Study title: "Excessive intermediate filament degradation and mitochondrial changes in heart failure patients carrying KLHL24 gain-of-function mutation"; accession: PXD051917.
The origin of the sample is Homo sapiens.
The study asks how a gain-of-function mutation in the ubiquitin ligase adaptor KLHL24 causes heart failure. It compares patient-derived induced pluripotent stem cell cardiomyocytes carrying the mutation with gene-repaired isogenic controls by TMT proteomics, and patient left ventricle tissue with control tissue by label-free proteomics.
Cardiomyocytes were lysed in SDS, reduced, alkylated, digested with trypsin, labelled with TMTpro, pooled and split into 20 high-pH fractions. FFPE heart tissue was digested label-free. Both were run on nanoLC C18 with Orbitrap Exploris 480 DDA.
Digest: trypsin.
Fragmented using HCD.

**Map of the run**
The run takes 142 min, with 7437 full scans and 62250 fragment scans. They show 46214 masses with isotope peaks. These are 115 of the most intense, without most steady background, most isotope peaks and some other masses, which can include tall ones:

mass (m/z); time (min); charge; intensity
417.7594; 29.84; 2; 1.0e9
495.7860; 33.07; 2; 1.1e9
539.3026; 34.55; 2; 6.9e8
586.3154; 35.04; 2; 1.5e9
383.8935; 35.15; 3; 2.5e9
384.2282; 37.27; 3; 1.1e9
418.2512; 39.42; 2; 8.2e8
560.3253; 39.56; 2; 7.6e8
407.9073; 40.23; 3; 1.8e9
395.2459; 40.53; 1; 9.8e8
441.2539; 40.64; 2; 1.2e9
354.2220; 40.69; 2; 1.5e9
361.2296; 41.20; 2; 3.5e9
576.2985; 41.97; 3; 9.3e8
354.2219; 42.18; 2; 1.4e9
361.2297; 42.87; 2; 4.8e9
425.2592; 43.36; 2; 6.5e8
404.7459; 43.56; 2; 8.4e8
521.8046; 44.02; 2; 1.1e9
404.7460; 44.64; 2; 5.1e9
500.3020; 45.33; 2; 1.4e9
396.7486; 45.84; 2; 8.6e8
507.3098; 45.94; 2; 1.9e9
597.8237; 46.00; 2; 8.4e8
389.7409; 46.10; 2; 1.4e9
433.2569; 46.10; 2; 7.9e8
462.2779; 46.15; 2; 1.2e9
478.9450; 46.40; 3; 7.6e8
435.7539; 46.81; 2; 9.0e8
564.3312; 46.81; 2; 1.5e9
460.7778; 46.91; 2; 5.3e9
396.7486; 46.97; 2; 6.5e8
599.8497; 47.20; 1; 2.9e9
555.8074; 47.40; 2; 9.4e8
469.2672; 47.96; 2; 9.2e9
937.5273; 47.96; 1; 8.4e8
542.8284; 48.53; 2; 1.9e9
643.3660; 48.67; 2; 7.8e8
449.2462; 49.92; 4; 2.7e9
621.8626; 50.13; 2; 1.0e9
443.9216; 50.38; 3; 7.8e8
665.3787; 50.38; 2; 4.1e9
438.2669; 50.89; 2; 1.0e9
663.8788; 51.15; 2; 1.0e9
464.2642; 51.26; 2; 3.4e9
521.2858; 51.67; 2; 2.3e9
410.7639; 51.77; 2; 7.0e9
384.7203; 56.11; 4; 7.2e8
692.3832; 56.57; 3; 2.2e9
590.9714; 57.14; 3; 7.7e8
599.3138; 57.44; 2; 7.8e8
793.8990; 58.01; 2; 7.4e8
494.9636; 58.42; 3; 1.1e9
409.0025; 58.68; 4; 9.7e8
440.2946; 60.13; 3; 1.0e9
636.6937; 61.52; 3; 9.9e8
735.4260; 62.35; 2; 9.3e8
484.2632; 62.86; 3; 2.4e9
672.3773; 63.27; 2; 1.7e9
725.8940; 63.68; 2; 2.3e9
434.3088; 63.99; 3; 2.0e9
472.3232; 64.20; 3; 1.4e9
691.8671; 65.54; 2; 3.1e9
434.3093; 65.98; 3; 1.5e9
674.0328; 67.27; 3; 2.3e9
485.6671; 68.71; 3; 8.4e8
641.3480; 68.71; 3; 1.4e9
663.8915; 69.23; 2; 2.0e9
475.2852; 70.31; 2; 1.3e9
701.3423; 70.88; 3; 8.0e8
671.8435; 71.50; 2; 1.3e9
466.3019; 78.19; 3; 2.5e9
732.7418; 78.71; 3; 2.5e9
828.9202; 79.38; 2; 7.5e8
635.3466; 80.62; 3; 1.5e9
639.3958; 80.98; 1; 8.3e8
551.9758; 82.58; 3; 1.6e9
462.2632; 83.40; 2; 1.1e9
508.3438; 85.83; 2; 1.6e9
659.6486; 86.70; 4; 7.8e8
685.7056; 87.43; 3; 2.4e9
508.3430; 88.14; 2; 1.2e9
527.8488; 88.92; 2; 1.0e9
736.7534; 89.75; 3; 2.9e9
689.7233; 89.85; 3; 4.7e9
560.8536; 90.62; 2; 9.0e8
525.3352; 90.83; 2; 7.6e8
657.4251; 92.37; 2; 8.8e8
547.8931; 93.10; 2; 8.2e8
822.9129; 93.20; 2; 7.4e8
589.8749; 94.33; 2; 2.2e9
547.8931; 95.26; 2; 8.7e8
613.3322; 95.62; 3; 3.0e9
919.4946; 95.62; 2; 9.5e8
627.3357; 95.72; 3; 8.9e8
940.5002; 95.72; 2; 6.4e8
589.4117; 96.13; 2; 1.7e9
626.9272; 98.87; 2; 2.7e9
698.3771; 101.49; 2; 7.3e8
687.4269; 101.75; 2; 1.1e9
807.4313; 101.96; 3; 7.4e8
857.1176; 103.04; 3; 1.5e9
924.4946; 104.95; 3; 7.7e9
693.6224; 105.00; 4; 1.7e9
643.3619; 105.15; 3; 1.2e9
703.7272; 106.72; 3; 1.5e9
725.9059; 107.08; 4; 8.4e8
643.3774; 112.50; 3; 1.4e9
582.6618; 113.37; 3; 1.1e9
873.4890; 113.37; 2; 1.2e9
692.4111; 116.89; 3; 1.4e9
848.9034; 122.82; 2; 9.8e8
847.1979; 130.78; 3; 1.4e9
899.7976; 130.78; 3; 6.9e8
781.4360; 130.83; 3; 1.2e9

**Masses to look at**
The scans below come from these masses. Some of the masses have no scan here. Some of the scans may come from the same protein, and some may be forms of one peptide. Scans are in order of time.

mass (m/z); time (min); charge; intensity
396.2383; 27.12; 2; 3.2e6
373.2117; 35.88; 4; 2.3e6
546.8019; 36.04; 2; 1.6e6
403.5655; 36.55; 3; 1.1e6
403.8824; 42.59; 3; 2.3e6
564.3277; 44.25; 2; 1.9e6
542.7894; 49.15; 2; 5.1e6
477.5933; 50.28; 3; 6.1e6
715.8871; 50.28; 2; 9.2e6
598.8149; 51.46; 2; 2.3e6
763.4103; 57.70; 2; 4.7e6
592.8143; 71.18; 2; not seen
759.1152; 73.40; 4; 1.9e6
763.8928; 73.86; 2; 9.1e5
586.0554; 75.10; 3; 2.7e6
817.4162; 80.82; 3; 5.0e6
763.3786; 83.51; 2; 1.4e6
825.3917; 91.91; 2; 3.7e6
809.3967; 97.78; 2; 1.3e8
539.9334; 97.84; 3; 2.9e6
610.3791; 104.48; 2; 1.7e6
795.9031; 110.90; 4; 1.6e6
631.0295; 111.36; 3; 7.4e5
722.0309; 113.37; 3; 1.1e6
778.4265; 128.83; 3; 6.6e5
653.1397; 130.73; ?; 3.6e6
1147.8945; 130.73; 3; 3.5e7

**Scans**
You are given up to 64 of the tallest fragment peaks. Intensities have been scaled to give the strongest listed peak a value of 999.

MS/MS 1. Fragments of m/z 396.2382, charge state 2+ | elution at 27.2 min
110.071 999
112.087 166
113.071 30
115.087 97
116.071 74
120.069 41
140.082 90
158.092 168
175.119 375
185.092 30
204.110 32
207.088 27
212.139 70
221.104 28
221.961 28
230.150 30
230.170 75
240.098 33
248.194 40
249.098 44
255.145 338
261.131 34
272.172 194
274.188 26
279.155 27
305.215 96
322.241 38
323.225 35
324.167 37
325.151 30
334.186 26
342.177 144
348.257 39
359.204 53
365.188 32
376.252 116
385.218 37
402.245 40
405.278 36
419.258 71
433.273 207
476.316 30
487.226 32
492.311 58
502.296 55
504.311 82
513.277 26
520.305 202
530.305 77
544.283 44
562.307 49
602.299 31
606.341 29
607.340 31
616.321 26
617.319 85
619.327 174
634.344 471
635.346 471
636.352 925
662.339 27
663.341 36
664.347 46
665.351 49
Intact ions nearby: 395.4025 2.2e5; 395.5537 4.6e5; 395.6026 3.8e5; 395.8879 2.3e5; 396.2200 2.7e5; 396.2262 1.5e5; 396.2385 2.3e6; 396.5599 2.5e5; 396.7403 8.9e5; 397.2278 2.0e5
Peak labels: none made
What it could be: no reliable match

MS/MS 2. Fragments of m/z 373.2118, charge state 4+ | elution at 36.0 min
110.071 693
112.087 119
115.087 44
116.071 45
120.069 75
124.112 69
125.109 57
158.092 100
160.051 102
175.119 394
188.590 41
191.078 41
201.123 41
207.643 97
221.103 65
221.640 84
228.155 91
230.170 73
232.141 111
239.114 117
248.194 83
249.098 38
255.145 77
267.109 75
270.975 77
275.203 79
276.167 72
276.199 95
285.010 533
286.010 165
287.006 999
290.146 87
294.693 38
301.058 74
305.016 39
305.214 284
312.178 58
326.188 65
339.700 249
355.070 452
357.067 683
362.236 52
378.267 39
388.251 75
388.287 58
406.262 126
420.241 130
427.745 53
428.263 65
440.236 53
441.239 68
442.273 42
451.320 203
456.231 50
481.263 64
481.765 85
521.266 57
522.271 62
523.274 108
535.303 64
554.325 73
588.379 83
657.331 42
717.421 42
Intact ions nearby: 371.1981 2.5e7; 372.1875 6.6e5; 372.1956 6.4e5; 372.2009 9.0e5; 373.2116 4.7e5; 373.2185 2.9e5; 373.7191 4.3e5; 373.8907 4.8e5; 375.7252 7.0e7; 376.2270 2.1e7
Peak labels:
- 451.320: y1 +K(+304.21)
- 588.379: y2 +H
- 294.693: y2++
- 717.421: y3 +E
- 427.745: y4++ +H
- 406.262: b1 +(+304.21)-T
- 535.303: b2 +E
- 378.267: a1
- 110.071: Imm-H
- 305.214: tag ion
What it could be: {"(+304.21)-TETHEHK(+304.21)": 0.99}
Protein: Inositol hexakisphosphate and diphosphoinositol-pentakisphosphate kinase 2 (PPIP5K2, O43314)

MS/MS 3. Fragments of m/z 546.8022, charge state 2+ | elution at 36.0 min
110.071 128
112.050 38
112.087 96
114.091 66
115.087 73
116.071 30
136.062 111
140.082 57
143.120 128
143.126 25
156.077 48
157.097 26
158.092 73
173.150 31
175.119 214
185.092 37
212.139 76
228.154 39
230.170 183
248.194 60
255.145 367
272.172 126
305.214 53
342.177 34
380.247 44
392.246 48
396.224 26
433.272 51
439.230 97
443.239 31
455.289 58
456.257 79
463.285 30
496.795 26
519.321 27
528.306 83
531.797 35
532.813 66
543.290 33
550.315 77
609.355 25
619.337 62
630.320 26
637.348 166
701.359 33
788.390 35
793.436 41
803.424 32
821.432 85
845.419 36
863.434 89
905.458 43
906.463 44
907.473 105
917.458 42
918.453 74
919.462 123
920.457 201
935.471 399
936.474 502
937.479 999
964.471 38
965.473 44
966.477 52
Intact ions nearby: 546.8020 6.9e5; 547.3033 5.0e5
Peak labels:
- 175.119: y1 +R
- 272.172: y2 +P
- 456.257: y4 +PS
- 543.290: y5 +S
- 630.320: y6 +S
- 701.359: y7 +A
- 392.246: b1 +(+304.21)-S
- 463.285: b2 +A
- 550.315: b3 +S
- 637.348: b4 +S
- 821.432: b6 +PS
- 158.092: y1-NH3
- 255.145: y2-NH3
- 342.177: y3-NH3
- 439.230: y4-NH3
- 619.337: b4-H2O
- 803.424: b6-H2O
- 609.355: a4
- 793.436: a6
- 112.087: Imm-R-NH3
- 305.214: tag ion
What it could be: {"(+304.21)-SASSPSPR": 0.99}
Protein: Isoform 3 of E3 ubiquitin-protein ligase TRIP12 (TRIP12, Q14669-3) (or a close relative)

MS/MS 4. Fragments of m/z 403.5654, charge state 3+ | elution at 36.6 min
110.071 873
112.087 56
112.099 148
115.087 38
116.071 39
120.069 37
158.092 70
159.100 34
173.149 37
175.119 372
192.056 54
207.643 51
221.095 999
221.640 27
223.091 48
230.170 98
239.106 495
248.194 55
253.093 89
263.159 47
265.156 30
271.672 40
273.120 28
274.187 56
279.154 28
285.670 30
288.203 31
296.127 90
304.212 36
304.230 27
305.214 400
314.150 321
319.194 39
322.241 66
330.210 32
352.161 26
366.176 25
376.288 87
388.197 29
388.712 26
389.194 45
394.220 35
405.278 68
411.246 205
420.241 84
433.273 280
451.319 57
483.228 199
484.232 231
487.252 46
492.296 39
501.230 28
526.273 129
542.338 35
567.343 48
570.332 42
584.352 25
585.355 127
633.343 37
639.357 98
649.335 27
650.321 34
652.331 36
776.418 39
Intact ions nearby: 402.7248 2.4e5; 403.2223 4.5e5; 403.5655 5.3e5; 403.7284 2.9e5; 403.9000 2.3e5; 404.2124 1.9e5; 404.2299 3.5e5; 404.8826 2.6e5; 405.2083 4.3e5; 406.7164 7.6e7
Peak labels:
- 175.119: y1 +R
- 274.187: y2 +V
- 411.246: y3 +H
- 526.273: y4 +D
- 639.357: y5 +L
- 776.418: y6 +H
- 388.712: y6++
- 433.273: b1 +(+304.21)-Q
- 570.332: b2 +H
- 285.670: b2++
- 158.092: y1-NH3
- 394.220: y3-NH3
- 405.278: a1
- 542.338: a2
- 352.161: internal-DHV
- 366.176: internal-HLD
- 110.071: Imm-H
- 112.087: Imm-R-NH3
- 305.214: tag ion
What it could be: {"(+304.21)-QHLDHVR": 0.99}
Protein: Trans-3-hydroxy-L-proline dehydratase (L3HYPDH, Q96EM0)

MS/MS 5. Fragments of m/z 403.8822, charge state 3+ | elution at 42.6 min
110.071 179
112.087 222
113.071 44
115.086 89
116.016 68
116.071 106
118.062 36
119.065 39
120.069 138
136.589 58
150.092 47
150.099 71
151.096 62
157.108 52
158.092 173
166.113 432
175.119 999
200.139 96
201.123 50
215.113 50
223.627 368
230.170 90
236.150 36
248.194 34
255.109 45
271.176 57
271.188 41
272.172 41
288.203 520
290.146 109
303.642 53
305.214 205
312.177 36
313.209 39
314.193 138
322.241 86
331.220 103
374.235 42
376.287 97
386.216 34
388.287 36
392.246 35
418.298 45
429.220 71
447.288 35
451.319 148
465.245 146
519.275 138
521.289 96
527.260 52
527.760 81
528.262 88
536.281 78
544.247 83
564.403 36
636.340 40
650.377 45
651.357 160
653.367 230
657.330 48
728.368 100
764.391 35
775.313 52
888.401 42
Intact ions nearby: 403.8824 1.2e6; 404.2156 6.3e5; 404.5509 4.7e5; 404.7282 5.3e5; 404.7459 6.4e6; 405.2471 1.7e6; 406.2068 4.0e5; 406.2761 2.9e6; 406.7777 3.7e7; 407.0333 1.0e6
Peak labels:
- 175.119: y1 +R
- 331.220: y2 +R
- 166.113: y2++
- 223.627: y3++ +D
- 465.245: b1 +(+304.21)-C(+57.02)
- 536.281: b2 +A
- 764.391: b4 +LD
- 157.108: y1-H2O
- 158.092: y1-NH3
- 313.209: y2-H2O
- 314.193: y2-NH3
- 429.220: y3-NH3
- 215.113: y3-NH3++
- 544.247: y4-NH3
- 657.330: y5-NH3
- 728.368: y6-NH3
- 112.087: Imm-R-NH3
- 305.214: tag ion
What it could be: {"(+304.21)-C(+57.02)ALDDRR": 0.98}
Protein: Nucleoporin NUP188 (NUP188, Q5SRE5)

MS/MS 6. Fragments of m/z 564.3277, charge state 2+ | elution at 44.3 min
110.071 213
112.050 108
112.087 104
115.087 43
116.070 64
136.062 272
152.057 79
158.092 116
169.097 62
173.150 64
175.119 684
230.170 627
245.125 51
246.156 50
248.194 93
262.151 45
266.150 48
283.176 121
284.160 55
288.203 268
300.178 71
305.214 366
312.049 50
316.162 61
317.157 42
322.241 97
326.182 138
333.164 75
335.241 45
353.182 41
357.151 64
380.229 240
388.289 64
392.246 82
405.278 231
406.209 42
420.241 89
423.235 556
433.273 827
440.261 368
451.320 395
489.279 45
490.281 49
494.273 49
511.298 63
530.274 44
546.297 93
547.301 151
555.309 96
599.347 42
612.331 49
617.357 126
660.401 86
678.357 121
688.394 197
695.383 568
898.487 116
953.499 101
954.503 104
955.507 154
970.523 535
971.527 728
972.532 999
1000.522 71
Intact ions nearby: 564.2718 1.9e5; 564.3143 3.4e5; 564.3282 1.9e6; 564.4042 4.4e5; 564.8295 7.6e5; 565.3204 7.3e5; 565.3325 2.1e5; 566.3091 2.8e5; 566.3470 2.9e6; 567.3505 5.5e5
Peak labels:
- 175.119: y1 +R
- 246.156: y2 +A
- 440.261: y4 +PP
- 511.298: y5 +A
- 695.383: y7 +PS
- 433.273: b1 +(+304.21)-Q
- 617.357: b3 +PS
- 688.394: b4 +A
- 158.092: y1-NH3
- 326.182: y3-NH3
- 423.235: y4-NH3
- 494.273: y5-NH3
- 678.357: y7-NH3
- 599.347: b3-H2O
- 405.278: a1
- 660.401: a4
- 266.150: internal-APP
- 353.182: internal-PSAP
- 112.087: Imm-R-NH3
- 305.214: tag ion
What it could be: {"(+304.21)-QPSAPPAR": 0.99}
Protein: Coiled-coil domain-containing protein 8 (CCDC8, Q9H0W5)

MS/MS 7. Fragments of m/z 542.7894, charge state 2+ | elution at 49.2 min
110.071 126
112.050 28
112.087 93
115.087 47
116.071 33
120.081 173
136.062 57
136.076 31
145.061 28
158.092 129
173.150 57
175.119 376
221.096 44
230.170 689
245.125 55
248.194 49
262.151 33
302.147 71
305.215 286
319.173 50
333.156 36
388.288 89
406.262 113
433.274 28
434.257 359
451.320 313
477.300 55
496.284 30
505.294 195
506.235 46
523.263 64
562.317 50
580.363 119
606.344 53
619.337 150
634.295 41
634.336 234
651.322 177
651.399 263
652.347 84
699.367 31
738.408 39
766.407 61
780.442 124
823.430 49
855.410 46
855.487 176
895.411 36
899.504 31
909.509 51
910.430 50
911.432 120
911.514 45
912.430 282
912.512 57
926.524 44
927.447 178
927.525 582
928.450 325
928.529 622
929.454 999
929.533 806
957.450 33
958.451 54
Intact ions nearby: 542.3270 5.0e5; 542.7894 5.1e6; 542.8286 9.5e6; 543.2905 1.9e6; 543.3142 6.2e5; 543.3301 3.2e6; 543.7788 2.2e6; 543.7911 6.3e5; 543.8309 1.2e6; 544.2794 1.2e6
Peak labels:
- 175.119: y1 +R
- 262.151: y2 +S
- 319.173: y3 +G
- 523.263: y5 +GF
- 651.322: y6 +Q
- 434.257: b1 +(+304.21)-E
- 562.317: b2 +Q
- 619.337: b3 +G
- 766.407: b4 +F
- 823.430: b5 +G
- 158.092: y1-NH3
- 245.125: y2-NH3
- 302.147: y3-NH3
- 506.235: y5-NH3
- 634.295: y6-NH3
- 406.262: a1
- 738.408: a4
- 333.156: internal-QGF
- 112.087: Imm-R-NH3
- 120.081: Imm-F
- 305.215: tag ion
What it could be: {"(+304.21)-EQGFGSR": 0.99}
Protein: Nucleoporin NUP188 (NUP188, Q5SRE5)

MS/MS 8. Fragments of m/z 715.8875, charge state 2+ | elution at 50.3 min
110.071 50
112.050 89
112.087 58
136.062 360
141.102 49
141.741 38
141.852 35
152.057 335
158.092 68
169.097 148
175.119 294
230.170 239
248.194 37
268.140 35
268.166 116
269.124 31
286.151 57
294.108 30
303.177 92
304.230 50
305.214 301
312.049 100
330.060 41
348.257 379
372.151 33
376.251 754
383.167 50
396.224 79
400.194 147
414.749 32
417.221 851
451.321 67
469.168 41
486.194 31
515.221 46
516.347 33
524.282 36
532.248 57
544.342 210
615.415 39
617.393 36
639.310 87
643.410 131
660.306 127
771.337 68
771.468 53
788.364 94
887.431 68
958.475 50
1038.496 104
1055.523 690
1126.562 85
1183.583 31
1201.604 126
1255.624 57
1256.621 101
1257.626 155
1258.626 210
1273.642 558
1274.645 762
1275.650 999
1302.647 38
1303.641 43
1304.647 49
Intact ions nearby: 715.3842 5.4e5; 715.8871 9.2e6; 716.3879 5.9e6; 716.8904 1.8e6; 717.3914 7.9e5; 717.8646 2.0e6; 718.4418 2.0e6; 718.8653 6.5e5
Peak labels:
- 175.119: y1 +R
- 303.177: y2 +Q
- 417.221: y3 +N
- 532.248: y4 +D
- 660.306: y6 +GA
- 788.364: y7 +Q
- 887.431: y8 +V
- 958.475: y9 +A
- 1055.523: y10 +P
- 376.251: b1 +(+304.21)-A
- 544.342: b3 +PA
- 643.410: b4 +V
- 771.468: b5 +Q
- 158.092: y1-NH3
- 286.151: y2-NH3
- 400.194: y3-NH3
- 515.221: y4-NH3
- 771.337: y7-NH3
- 1038.496: y10-NH3
- 348.257: a1
- 516.347: a3
- 615.415: a4
- 141.102: internal-PA-CO
- 169.097: internal-PA
- 268.166: internal-PAV
- 372.151: internal-QGAD
- 396.224: internal-PAVQ
- 524.282: internal-PAVQGA
- 112.087: Imm-R-NH3
- 305.214: tag ion
What it could be: {"(+304.21)-APAVQGADNQR": 0.99}
Protein: Coiled-coil domain-containing protein 8 (CCDC8, Q9H0W5)

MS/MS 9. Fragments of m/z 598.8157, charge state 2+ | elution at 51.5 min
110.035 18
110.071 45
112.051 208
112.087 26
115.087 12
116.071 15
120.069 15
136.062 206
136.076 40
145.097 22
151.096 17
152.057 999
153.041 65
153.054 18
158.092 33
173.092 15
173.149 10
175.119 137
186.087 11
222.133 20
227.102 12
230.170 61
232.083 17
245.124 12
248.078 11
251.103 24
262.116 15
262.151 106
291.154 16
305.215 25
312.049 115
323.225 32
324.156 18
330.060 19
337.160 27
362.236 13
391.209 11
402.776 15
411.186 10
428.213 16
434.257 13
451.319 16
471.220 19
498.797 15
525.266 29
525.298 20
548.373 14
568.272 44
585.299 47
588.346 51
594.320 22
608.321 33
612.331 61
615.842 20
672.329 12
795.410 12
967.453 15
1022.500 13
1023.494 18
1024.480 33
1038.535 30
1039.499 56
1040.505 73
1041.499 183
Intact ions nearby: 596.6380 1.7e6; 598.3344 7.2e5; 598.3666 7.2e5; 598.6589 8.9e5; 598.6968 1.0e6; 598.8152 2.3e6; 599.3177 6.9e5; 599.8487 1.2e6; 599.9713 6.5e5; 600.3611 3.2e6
Peak labels:
- 175.119: y1 +R
- 262.151: y2 +S
- 585.299: y5 +PPE
- 672.329: y6 +S
- 362.236: b1 +(+304.21)-G
- 525.298: b2 +Y
- 612.331: b3 +S
- 158.092: y1-NH3
- 245.124: y2-NH3
- 471.220: y4-NH3
- 568.272: y5-NH3
- 594.320: b3-H2O
- 112.087: Imm-R-NH3
- 136.076: Imm-Y
- 305.215: tag ion
What it could be: {"(+304.21)-GYSPPESR": 0.98}
Protein: Isoform 3 of E3 ubiquitin-protein ligase TRIP12 (TRIP12, Q14669-3)

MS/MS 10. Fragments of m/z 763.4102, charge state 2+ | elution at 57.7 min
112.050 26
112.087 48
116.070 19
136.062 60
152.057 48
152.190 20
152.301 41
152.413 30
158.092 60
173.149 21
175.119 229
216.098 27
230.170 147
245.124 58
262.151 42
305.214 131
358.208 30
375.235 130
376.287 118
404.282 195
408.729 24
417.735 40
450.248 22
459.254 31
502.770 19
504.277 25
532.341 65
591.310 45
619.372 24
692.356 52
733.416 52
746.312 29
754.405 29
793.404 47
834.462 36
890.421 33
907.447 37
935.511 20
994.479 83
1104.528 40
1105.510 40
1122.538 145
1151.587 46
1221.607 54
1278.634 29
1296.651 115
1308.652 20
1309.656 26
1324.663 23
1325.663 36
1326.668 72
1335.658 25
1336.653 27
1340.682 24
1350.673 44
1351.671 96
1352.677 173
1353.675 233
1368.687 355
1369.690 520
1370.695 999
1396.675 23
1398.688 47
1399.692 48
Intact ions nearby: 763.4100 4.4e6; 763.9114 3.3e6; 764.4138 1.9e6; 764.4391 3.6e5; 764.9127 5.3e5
Peak labels:
- 175.119: y1 +R
- 262.151: y2 +S
- 375.235: y3 +L
- 504.277: y4 +E
- 591.310: y5 +S
- 692.356: y6 +T
- 793.404: y7 +T
- 907.447: y8 +N
- 994.479: y9 +S
- 1122.538: y10 +Q
- 404.282: b1 +(+304.21)-V
- 532.341: b2 +Q
- 619.372: b3 +S
- 733.416: b4 +N
- 834.462: b5 +T
- 935.511: b6 +T
- 1151.587: b8 +SE
- 158.092: y1-NH3
- 245.124: y2-NH3
- 358.208: y3-NH3
- 890.421: y8-NH3
- 1104.528: y10-H2O
- 1105.510: y10-NH3
- 376.287: a1
- 754.405: prec-H2O++
- 112.087: Imm-R-NH3
- 305.214: tag ion
What it could be: {"(+304.21)-VQSNTTSELSR": 0.99}
Protein: Isoform 3 of E3 ubiquitin-protein ligase TRIP12 (TRIP12, Q14669-3)

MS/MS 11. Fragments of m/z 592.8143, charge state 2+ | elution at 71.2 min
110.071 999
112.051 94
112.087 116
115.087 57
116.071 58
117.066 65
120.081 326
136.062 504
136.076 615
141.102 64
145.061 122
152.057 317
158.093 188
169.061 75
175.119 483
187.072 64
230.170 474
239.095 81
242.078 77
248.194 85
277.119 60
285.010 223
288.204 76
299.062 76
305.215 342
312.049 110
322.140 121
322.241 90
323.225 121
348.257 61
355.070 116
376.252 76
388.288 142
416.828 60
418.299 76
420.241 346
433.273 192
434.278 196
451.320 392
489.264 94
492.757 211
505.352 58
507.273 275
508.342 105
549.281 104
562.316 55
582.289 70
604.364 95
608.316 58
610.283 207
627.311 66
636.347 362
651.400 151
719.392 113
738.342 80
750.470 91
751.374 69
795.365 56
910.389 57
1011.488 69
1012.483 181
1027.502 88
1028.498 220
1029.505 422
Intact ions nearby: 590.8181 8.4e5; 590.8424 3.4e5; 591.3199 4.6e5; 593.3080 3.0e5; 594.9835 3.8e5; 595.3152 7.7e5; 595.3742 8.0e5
Peak labels:
- 175.119: y1 +R
- 636.347: y6
- 751.374: y7 +D
- 549.281: b2 +(+304.21)-ED
- 719.392: b4 +LG
- 158.093: y1-NH3
- 112.087: Imm-R-NH3
- 120.081: Imm-F
- 305.215: tag ion
What it could be: {"(+304.21)-EDLGFSGR": 0.90}
Protein: Prosaposin receptor GPR37 (GPR37, O15354)

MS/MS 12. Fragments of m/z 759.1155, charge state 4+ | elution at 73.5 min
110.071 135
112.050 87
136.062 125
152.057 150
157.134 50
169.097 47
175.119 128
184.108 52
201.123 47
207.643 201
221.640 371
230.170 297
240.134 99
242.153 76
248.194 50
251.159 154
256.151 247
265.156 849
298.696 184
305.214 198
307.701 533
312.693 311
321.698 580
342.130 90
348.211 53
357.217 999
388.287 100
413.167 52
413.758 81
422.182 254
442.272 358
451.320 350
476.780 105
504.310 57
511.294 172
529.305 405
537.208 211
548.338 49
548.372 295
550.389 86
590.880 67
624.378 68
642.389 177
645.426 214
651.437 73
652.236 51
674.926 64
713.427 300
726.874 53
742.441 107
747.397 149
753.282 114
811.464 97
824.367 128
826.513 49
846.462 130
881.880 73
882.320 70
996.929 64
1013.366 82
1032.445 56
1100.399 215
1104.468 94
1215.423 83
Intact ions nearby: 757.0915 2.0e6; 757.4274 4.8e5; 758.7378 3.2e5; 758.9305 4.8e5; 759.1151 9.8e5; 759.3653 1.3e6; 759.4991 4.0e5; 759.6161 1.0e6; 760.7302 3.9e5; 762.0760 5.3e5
Peak labels:
- 175.119: y1 +R
- 422.182: y3 +C(+57.02)S
- 537.208: y4 +D
- 652.236: y5 +D
- 753.282: y6 +T
- 882.320: y7 +E
- 1013.366: y8 +M
- 1100.399: y9 +S
- 1215.423: y10 +D
- 824.367: y11++ +K(+304.21)
- 881.880: y12++ +D
- 996.929: y14++ +TE
- 1032.445: y15++ +A
- 1104.468: y17++ +GS
- 442.272: b1 +(+304.21)-H
- 221.640: b1++
- 529.305: b2 +S
- 265.156: b2++
- 642.389: b3 +L
- 321.698: b3++
- 713.427: b4 +A
- 357.217: b4++
- 826.513: b5 +L
- 413.758: b5++
- 511.294: b2-H2O
- 256.151: b2-H2O++
- 624.378: b3-H2O
- 312.693: b3-H2O++
- 348.211: b4-H2O++
- 476.780: b7-H2O++
- 201.123: internal-SL
- 548.338: internal-DK(+304.21)
- 110.071: Imm-H
- 305.214: tag ion
What it could be: {"(+304.21)-HSLALGSATEDK(+304.21)DSMETDDC(+57.02)SR": 0.99}
Protein: Nucleoporin NUP188 (NUP188, Q5SRE5)
Probable co-eluting peptide: (+304.21)-AQNEVGSDTC(+57.02)VC(+57.02)TVK(+304.21)/3 at m/z 759.39, with y1 451.320, b2 504.310, y2 550.389, y3 651.437, b4 747.397, y4 811.464, b5 846.462

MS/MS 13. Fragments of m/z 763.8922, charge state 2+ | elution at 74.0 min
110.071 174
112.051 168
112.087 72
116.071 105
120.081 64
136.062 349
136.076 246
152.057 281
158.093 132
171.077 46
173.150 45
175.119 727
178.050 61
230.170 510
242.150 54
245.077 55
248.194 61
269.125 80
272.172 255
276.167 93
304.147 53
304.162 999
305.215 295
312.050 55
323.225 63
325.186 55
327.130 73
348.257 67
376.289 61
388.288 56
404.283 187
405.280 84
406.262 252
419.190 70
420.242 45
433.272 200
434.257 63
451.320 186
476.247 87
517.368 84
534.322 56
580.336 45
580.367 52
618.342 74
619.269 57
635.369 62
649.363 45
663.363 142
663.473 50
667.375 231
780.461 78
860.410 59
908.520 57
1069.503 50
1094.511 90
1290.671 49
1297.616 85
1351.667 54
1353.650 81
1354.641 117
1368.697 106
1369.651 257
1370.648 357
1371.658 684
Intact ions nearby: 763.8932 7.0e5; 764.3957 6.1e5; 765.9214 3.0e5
Peak labels:
- 175.119: y1 +R
- 304.162: y2 +E
- 419.190: y3 +D
- 619.269: y5 +AE
- 860.410: y7 +IQ
- 1094.511: y9 +FS
- 433.272: b1 +(+304.21)-Q
- 580.336: b2 +F
- 667.375: b3 +S
- 780.461: b4 +I
- 908.520: b5 +Q
- 158.093: y1-NH3
- 649.363: b3-H2O
- 405.280: a1
- 476.247: internal-FSIQ
- 112.087: Imm-R-NH3
- 120.081: Imm-F
- 305.215: tag ion
What it could be: {"(+304.21)-QFSIQAEDER": 0.99}
Protein: Isoform 3 of E3 ubiquitin-protein ligase TRIP12 (TRIP12, Q14669-3) (or a close relative)

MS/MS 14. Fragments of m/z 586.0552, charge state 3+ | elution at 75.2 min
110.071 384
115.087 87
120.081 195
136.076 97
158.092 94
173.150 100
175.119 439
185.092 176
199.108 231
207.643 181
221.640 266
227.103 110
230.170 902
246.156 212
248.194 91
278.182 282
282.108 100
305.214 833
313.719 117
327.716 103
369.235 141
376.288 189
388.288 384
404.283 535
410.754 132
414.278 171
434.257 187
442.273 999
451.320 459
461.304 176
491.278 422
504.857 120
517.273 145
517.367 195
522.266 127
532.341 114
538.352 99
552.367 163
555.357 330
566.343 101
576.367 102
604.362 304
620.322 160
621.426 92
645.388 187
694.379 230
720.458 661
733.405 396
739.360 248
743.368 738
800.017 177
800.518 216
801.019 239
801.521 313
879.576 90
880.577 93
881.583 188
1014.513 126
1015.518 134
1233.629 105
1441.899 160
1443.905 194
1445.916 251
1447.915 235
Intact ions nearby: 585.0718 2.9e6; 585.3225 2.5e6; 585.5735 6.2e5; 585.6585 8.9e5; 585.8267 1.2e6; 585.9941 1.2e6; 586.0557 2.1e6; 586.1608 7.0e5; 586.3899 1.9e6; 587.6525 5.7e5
Peak labels:
- 451.320: y1 +K(+304.21)
- 552.367: y2 +T
- 720.458: y4 +PA
- 404.283: b1 +(+304.21)-V
- 517.367: b2 +I
- 376.288: a1
- 305.214: tag ion
What it could be: {"(+304.21)-VISK(+304.21)PATK(+304.21)": 0.90}
Protein: Coiled-coil domain-containing protein 8 (CCDC8, Q9H0W5)

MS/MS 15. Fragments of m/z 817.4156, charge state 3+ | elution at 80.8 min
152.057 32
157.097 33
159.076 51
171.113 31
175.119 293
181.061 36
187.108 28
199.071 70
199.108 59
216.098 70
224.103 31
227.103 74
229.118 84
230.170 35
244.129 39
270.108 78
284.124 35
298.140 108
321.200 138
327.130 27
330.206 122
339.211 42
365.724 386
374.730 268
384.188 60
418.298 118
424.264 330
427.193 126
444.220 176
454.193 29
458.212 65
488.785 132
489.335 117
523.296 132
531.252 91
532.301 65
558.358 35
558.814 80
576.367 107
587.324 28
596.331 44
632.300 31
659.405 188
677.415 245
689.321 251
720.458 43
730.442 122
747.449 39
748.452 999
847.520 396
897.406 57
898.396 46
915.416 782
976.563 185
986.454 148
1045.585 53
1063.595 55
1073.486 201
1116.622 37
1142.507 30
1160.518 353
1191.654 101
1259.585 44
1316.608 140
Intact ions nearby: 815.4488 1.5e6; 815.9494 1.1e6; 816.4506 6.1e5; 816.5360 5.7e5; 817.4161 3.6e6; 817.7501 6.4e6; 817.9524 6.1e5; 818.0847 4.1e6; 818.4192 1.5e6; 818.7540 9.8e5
Peak labels:
- 175.119: y1 +R
- 444.220: y4 +PGD
- 531.252: y5 +S
- 632.300: y6 +T
- 689.321: y7 +G
- 915.416: y9 +PE
- 458.212: y9++
- 986.454: y10 +A
- 1073.486: y11 +S
- 1160.518: y12 +S
- 1259.585: y13 +V
- 1316.608: y14 +G
- 418.298: b1 +(+304.21)-L
- 489.335: b2 +A
- 576.367: b3 +S
- 677.415: b4 +T
- 748.452: b5 +A
- 847.520: b6 +V
- 976.563: b7 +E
- 1063.595: b8 +S
- 1191.654: b10 +AG
- 427.193: y4-NH3
- 897.406: y9-H2O
- 898.396: y9-NH3
- 1142.507: y12-H2O
- 558.358: b3-H2O
- 659.405: b4-H2O
- 730.442: b5-H2O
- 1045.585: b8-H2O
- 1116.622: b9-H2O
- 720.458: a5
- 157.097: internal-GV
- 159.076: internal-AS
- 171.113: internal-AV
- 187.108: internal-VS
- 199.108: internal-PE-CO
- 216.098: internal-SAG
- 227.103: internal-PE
- 229.118: internal-VE
- 244.129: internal-GVS
- 270.108: internal-PGD
- 284.124: internal-PEG
- 298.140: internal-APE
What it could be: {"(+304.21)-LASTAVESAGVSSAPEGTSPGDR": 0.99}
Protein: Coiled-coil domain-containing protein 8 (CCDC8, Q9H0W5)

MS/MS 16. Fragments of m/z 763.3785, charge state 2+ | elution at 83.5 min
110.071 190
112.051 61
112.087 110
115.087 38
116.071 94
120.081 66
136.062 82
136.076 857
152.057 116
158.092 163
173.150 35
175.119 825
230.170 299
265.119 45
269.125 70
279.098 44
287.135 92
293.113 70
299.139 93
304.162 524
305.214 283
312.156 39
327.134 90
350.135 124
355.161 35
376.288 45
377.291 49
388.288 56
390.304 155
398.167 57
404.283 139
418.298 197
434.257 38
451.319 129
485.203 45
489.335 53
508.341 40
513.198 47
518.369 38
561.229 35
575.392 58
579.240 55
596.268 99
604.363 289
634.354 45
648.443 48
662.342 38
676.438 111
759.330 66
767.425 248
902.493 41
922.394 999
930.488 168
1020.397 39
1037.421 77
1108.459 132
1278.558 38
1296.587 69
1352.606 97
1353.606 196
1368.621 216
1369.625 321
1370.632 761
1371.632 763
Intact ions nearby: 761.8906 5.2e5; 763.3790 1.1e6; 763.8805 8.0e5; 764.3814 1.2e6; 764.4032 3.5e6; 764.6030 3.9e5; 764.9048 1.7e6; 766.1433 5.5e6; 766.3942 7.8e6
Peak labels:
- 175.119: y1 +R
- 304.162: y2 +E
- 596.268: y4 +YE
- 759.330: y5 +Y
- 922.394: y6 +Y
- 1037.421: y7 +D
- 1108.459: y8 +A
- 418.298: b1 +(+304.21)-I
- 489.335: b2 +A
- 604.363: b3 +D
- 767.425: b4 +Y
- 930.488: b5 +Y
- 158.092: y1-NH3
- 287.135: y2-NH3
- 579.240: y4-NH3
- 1020.397: y7-NH3
- 390.304: a1
- 902.493: a5
- 265.119: internal-YE-CO
- 279.098: internal-DY
- 293.113: internal-YE
- 299.139: internal-YY-CO
- 327.134: internal-YY
- 350.135: internal-ADY
- 513.198: internal-ADYY
- 112.087: Imm-R-NH3
- 136.076: Imm-Y
- 305.214: tag ion
What it could be: {"(+304.21)-IADYYYEER": 0.99}
Protein: Nucleoporin NUP188 (NUP188, Q5SRE5)

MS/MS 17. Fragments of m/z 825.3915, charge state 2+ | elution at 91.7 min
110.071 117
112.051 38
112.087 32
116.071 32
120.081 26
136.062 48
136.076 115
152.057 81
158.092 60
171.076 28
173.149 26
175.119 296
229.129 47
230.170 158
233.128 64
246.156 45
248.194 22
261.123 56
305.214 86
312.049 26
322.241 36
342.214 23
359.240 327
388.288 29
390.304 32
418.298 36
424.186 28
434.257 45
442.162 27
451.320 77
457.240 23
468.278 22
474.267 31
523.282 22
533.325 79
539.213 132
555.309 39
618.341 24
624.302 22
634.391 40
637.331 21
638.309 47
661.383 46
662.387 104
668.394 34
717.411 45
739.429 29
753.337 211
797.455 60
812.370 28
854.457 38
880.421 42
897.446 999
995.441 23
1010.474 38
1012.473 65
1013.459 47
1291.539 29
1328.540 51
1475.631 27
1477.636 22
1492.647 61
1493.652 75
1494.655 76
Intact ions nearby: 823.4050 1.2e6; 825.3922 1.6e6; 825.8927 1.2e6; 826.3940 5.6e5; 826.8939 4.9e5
Peak labels:
- 175.119: y1 +R
- 246.156: y2 +A
- 359.240: y3 +I
- 474.267: y4 +D
- 637.331: y5 +Y
- 897.446: y7 +PY
- 1012.473: y8 +D
- 523.282: b1 +(+304.21)-W(+31.99)
- 638.309: b2 +D
- 753.337: b3 +D
- 1013.459: b5 +PY
- 1291.539: b7 +YD
- 158.092: y1-NH3
- 229.129: y2-NH3
- 342.214: y3-NH3
- 457.240: y4-NH3
- 880.421: y7-NH3
- 995.441: b5-H2O
- 233.128: internal-PY-CO
- 261.123: internal-PY
- 424.186: internal-PYY
- 442.162: internal-YYD
- 539.213: internal-DPYY
- 112.087: Imm-R-NH3
- 136.076: Imm-Y
- 305.214: tag ion
What it could be: {"(+304.21)-W(+31.99)DDPYYDIAR": 0.90}
Protein: Rho GTPase-activating protein 1 (ARHGAP1, Q07960)

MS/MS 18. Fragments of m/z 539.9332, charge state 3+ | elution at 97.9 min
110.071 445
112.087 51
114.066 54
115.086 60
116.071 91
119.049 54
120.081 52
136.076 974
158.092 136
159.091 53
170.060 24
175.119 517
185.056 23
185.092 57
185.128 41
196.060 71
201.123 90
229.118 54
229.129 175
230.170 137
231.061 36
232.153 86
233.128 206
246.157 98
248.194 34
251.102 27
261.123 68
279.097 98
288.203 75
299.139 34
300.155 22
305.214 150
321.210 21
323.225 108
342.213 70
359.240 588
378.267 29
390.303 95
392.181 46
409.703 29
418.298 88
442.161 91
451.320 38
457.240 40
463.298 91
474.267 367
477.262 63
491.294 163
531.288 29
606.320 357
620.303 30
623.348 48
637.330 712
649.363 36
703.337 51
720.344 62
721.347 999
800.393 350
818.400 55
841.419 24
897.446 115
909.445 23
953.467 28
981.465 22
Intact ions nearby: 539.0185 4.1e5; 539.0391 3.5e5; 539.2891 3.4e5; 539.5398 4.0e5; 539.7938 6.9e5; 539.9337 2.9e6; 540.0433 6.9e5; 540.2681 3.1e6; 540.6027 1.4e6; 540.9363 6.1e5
Relative to scan 17, the neutral mass is about 31.99 Da lighter. The peaks in common include scan 17's y1, y2, y3, y4, y5 and y7. Moved by the same mass: that scan's b1 to 491.294, b2 to 606.320, b3 to 721.347, b5 to 981.465.
Peak labels:
- 175.119: y1 +R
- 246.157: y2 +A
- 359.240: y3 +I
- 474.267: y4 +D
- 637.330: y5 +Y
- 800.393: y6 +Y
- 897.446: y7 +P
- 491.294: b1 +(+304.21)-W
- 606.320: b2 +D
- 721.347: b3 +D
- 818.400: b4 +P
- 981.465: b5 +Y
- 158.092: y1-NH3
- 229.129: y2-NH3
- 342.213: y3-NH3
- 457.240: y4-NH3
- 620.303: y5-NH3
- 703.337: b3-H2O
- 463.298: a1
- 953.467: a5
- 185.128: internal-IA
- 201.123: internal-DI-CO
- 229.118: internal-DI
- 231.061: internal-DD
- 233.128: internal-PY-CO
- 251.102: internal-YD-CO
- 261.123: internal-PY
- 279.097: internal-YD
- 300.155: internal-DIA
- 392.181: internal-YDI
- 442.161: internal-YYD
- 112.087: Imm-R-NH3
- 136.076: Imm-Y
- 159.091: Imm-W
- 305.214: tag ion
What it could be: {"(+304.21)-WDDPYYDIAR": 0.99}
Protein: Rho GTPase-activating protein 1 (ARHGAP1, Q07960)

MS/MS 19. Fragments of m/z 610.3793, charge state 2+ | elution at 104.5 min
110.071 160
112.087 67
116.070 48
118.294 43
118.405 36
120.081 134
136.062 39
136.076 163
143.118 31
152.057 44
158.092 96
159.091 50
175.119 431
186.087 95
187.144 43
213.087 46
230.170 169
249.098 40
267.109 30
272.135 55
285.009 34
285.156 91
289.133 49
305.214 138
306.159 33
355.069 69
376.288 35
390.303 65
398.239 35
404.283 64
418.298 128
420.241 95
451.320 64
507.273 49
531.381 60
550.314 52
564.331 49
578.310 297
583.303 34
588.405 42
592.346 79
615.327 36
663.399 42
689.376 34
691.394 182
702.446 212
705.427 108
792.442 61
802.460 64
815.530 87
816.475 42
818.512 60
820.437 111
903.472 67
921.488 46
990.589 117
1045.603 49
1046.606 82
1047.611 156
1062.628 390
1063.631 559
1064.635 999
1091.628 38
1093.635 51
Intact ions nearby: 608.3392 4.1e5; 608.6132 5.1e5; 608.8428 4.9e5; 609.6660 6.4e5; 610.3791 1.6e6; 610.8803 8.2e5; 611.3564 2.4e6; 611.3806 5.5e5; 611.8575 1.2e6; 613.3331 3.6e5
Peak labels:
- 175.119: y1 +R
- 306.159: y2 +M
- 689.376: y6
- 802.460: y7 +L
- 418.298: b1 +(+304.21)-I
- 531.381: b2 +L
- 588.405: b3 +G
- 702.446: b4 +N
- 815.530: b5 +I
- 158.092: y1-NH3
- 289.133: y2-NH3
- 615.327: y5-NH3
- 390.303: a1
- 112.087: Imm-R-NH3
- 305.214: tag ion
What it could be: {"(+304.21)-ILGNIVMR": 0.99}
Protein: Inositol hexakisphosphate and diphosphoinositol-pentakisphosphate kinase 2 (PPIP5K2, O43314)

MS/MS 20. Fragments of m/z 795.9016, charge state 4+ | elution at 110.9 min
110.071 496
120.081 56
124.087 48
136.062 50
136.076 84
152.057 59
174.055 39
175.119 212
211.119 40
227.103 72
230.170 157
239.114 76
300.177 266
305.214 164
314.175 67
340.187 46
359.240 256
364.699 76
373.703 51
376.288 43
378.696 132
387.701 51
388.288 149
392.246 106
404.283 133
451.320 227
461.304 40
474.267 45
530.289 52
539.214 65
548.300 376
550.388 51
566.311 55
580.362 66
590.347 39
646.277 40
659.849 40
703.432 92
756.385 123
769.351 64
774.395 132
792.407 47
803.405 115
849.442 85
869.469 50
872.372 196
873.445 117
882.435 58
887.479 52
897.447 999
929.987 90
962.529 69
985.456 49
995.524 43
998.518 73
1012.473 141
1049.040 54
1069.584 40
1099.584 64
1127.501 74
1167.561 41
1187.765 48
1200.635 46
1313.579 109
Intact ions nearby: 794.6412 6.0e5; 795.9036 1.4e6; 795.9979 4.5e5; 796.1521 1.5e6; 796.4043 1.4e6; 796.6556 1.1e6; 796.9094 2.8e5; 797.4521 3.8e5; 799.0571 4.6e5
Against scan 18, the neutral mass is about 1562.80 Da heavier. Recurring here: scan 18's y1, y3, y4 and y7.
Peak labels:
- 175.119: y1 +R
- 359.240: y3 +IA
- 474.267: y4 +D
- 897.447: y7 +PYY
- 1012.473: y8 +D
- 1127.501: y9 +D
- 1313.579: y10 +W
- 873.445: y11++ +K(+304.21)
- 929.987: y12++ +L
- 998.518: y13++ +H
- 1049.040: y14++ +T
- 392.246: b1 +(+304.21)-S
- 646.277: b3 +SS(+79.97)
- 872.372: b5 +PE
- 985.456: b6 +L
- 548.300: b3-H3PO4
- 774.395: b5-H3PO4
- 887.479: b6-H3PO4
- 1167.561: b8-H2O
- 211.119: internal-TH-CO
- 227.103: internal-PE
- 239.114: internal-TH
- 340.187: internal-PEL
- 539.214: internal-DPYY
- 849.442: internal-K(+304.21)WDD
- 110.071: Imm-H
- 136.076: Imm-Y
- 305.214: tag ion
What it could be: {"(+304.21)-SSS(+79.97)PELVTHLK(+304.21)WDDPYYDIAR": 0.70, "(+304.21)-SS(+79.97)SPELVTHLK(+304.21)WDDPYYDIAR": 0.25}
Same sequence; the site is what is uncertain.
Protein: Rho GTPase-activating protein 1 (ARHGAP1, Q07960)

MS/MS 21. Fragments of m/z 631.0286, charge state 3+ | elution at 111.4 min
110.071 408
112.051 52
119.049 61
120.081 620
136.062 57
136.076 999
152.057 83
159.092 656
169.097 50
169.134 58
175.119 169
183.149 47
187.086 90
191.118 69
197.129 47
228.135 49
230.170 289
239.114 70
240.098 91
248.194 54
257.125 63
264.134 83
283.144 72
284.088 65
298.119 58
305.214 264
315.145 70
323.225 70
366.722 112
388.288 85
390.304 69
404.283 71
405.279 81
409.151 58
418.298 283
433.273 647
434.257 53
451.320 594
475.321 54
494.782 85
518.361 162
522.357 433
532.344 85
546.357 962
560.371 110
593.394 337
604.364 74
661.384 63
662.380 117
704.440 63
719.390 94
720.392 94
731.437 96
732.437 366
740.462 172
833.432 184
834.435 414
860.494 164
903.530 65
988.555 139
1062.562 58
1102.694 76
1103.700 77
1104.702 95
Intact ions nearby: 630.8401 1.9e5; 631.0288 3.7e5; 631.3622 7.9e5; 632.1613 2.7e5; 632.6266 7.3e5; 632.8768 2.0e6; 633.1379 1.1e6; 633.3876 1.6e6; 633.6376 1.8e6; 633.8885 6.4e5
Peak labels:
- 451.320: y1 +K(+304.21)
- 522.357: y2 +A
- 593.394: y3 +A
- 740.462: y4 +F
- 903.530: y5 +Y
- 433.273: b1 +(+304.21)-Q
- 546.357: b2 +I
- 732.437: b3 +W
- 860.494: b4 +Q
- 988.555: b5 +Q
- 405.279: a1
- 518.361: a2
- 704.440: a3
- 257.125: internal-QQ
- 315.145: internal-WQ
- 120.081: Imm-F
- 136.076: Imm-Y
- 159.092: Imm-W
- 305.214: tag ion
What it could be: {"(+304.21)-QIWQQYFAAK(+304.21)": 0.99}
Protein: ATP synthase mitochondrial F1 complex assembly factor 1 (ATPAF1, Q5TC12)

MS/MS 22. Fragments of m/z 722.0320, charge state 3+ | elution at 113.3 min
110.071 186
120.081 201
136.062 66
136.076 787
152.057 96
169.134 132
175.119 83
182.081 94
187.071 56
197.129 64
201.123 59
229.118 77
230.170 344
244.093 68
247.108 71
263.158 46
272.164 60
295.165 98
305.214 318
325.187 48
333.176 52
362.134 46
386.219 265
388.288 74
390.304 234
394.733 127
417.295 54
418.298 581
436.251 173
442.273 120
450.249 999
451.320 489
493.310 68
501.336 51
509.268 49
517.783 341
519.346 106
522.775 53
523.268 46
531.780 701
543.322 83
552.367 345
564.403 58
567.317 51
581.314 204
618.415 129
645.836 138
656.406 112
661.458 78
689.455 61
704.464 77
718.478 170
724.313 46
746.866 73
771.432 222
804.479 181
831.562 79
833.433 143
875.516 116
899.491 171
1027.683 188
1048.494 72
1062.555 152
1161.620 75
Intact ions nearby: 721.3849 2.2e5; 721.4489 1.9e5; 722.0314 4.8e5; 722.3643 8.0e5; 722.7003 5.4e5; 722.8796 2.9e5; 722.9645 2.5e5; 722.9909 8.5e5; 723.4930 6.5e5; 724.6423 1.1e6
Peak labels:
- 182.081: y1 +Y
- 295.165: y2 +L
- 442.273: b1 +(+304.21)-H
- 543.322: b2 +T
- 272.164: b2++
- 656.406: b3 +L
- 771.432: b4 +D
- 386.219: b4++
- 899.491: b5 +Q
- 450.249: b5++
- 1062.555: b6 +Y
- 531.780: b6++
- 1161.620: b7 +V
- 581.314: b7++
- 645.836: b8++ +E
- 746.866: b10++ +SD
- 263.158: b2-H2O++
- 522.775: b6-H2O++
- 523.268: b6-NH3++
- 201.123: internal-LD-CO
- 229.118: internal-LD
- 244.093: internal-DQ
- 110.071: Imm-H
- 136.076: Imm-Y
- 305.214: tag ion
What it could be: {"(+304.21)-HTLDQYVESDYTLLY": 0.99}
Protein: Rho GTPase-activating protein 1 (ARHGAP1, Q07960)

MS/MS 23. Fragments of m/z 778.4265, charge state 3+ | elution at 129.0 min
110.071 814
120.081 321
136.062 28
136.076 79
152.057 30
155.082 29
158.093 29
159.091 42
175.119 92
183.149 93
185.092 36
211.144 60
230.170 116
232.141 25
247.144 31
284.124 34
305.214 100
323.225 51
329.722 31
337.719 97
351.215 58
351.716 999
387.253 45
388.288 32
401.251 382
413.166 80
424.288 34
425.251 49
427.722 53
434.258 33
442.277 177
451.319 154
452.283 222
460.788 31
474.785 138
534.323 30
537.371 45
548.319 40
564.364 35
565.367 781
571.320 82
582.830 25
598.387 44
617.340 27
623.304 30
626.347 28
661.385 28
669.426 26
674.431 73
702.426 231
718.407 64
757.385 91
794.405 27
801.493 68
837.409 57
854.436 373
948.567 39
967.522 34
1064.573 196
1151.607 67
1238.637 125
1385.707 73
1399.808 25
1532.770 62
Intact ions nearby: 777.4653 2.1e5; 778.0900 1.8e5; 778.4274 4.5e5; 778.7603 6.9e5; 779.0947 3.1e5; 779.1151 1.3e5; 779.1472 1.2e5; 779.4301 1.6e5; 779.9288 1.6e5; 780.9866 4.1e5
Peak labels:
- 175.119: y1 +R
- 232.141: y2 +G
- 442.277: y4 +PI
- 571.320: y5 +E
- 757.385: y7 +GE
- 854.436: y8 +P
- 427.722: y8++
- 967.522: y9 +L
- 1064.573: y10 +P
- 1151.607: y11 +S
- 1238.637: y12 +S
- 1385.707: y13 +F
- 1532.770: y14 +F
- 452.283: b1 +(+304.21)-F
- 565.367: b2 +L
- 702.426: b3 +H
- 351.716: b3++
- 801.493: b4 +V
- 401.251: b4++
- 948.567: b5 +F
- 474.785: b5++
- 548.319: b6++ +F
- 158.093: y1-NH3
- 425.251: y4-NH3
- 837.409: y8-NH3
- 582.830: b7-H2O++
- 626.347: b8-H2O++
- 424.288: a1
- 537.371: a2
- 674.431: a3
- 155.082: internal-PG
- 183.149: internal-PL-CO
- 185.092: internal-SP
- 211.144: internal-PL
- 247.144: internal-VF
- 284.124: internal-PGE
- 413.166: internal-PGEE
- 623.304: internal-PLPGEE
- 110.071: Imm-H
- 120.081: Imm-F
- 305.214: tag ion
What it could be: {"(+304.21)-FLHVFFSSPLPGEEPIGR": 0.99}
Protein: Isoform 3 of E3 ubiquitin-protein ligase TRIP12 (TRIP12, Q14669-3) (or a close relative)

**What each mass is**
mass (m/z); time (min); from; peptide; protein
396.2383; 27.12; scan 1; unknown; -
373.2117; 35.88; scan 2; (+304.21)-TETHEHK(+304.21); PPIP5K2
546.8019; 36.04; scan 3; (+304.21)-SASSPSPR; TRIP12 (or a close relative)
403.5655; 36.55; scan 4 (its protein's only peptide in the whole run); (+304.21)-QHLDHVR; L3HYPDH (rests on one peptide)
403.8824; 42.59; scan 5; (+304.21)-C(+57.02)ALDDRR; NUP188
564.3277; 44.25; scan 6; (+304.21)-QPSAPPAR; CCDC8
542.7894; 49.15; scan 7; (+304.21)-EQGFGSR; NUP188
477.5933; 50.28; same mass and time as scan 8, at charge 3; (+304.21)-APAVQGADNQR; CCDC8
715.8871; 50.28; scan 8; (+304.21)-APAVQGADNQR; CCDC8
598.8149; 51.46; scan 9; (+304.21)-GYSPPESR; TRIP12
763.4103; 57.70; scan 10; (+304.21)-VQSNTTSELSR; TRIP12
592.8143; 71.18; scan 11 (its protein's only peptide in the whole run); (+304.21)-EDLGFSGR; GPR37 (rests on one peptide)
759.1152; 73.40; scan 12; (+304.21)-HSLALGSATEDK(+304.21)DSMETDDC(+57.02)SR; NUP188
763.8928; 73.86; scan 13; (+304.21)-QFSIQAEDER; TRIP12 (or a close relative)
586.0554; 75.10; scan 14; (+304.21)-VISK(+304.21)PATK(+304.21); CCDC8
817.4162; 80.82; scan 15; (+304.21)-LASTAVESAGVSSAPEGTSPGDR; CCDC8
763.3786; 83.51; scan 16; (+304.21)-IADYYYEER; NUP188
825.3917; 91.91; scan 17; (+304.21)-W(+31.99)DDPYYDIAR; ARHGAP1
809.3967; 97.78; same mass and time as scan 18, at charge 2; (+304.21)-WDDPYYDIAR; ARHGAP1
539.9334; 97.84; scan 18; (+304.21)-WDDPYYDIAR; ARHGAP1
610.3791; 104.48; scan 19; (+304.21)-ILGNIVMR; PPIP5K2
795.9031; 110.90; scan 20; (+304.21)-SSS(+79.97)PELVTHLK(+304.21)WDDPYYDIAR (site uncertain); ARHGAP1
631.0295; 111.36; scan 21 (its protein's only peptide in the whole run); (+304.21)-QIWQQYFAAK(+304.21); ATPAF1 (rests on one peptide)
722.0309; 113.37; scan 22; (+304.21)-HTLDQYVESDYTLLY; ARHGAP1
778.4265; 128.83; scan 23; (+304.21)-FLHVFFSSPLPGEEPIGR; TRIP12 (or a close relative)
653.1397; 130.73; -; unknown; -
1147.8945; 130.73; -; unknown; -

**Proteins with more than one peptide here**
- Scans 2 and 19: 2 peptides of Inositol hexakisphosphate and diphosphoinositol-pentakisphosphate kinase 2 (PPIP5K2, O43314). These scans cover residues 341-348 and 1230-1236 of its 1243 residues.
- Scans 3, 9, 10, 13 and 23: 5 peptides of Isoform 3 of E3 ubiquitin-protein ligase TRIP12 (TRIP12, Q14669-3). These scans cover residues 43-50, 59-69, 278-285, 1237-1254 and 1413-1422 of its 2040 residues. 3 of the peptides could also come from a close relative.
- Scans 5, 7, 12 and 16: 4 peptides of Nucleoporin NUP188 (NUP188, Q5SRE5). These scans cover residues 125-133, 241-247, 285-291 and 1251-1272 of its 1749 residues.
- Scans 6, 8, 14 and 15: 4 peptides of Coiled-coil domain-containing protein 8 (CCDC8, Q9H0W5). These scans cover residues 26-33, 163-170, 226-248 and 419-429 of its 538 residues.
- Scans 17, 18, 20 and 22: 3 peptides of Rho GTPase-activating protein 1 (ARHGAP1, Q07960). These scans cover residues 49-69 and 110-124 of its 439 residues.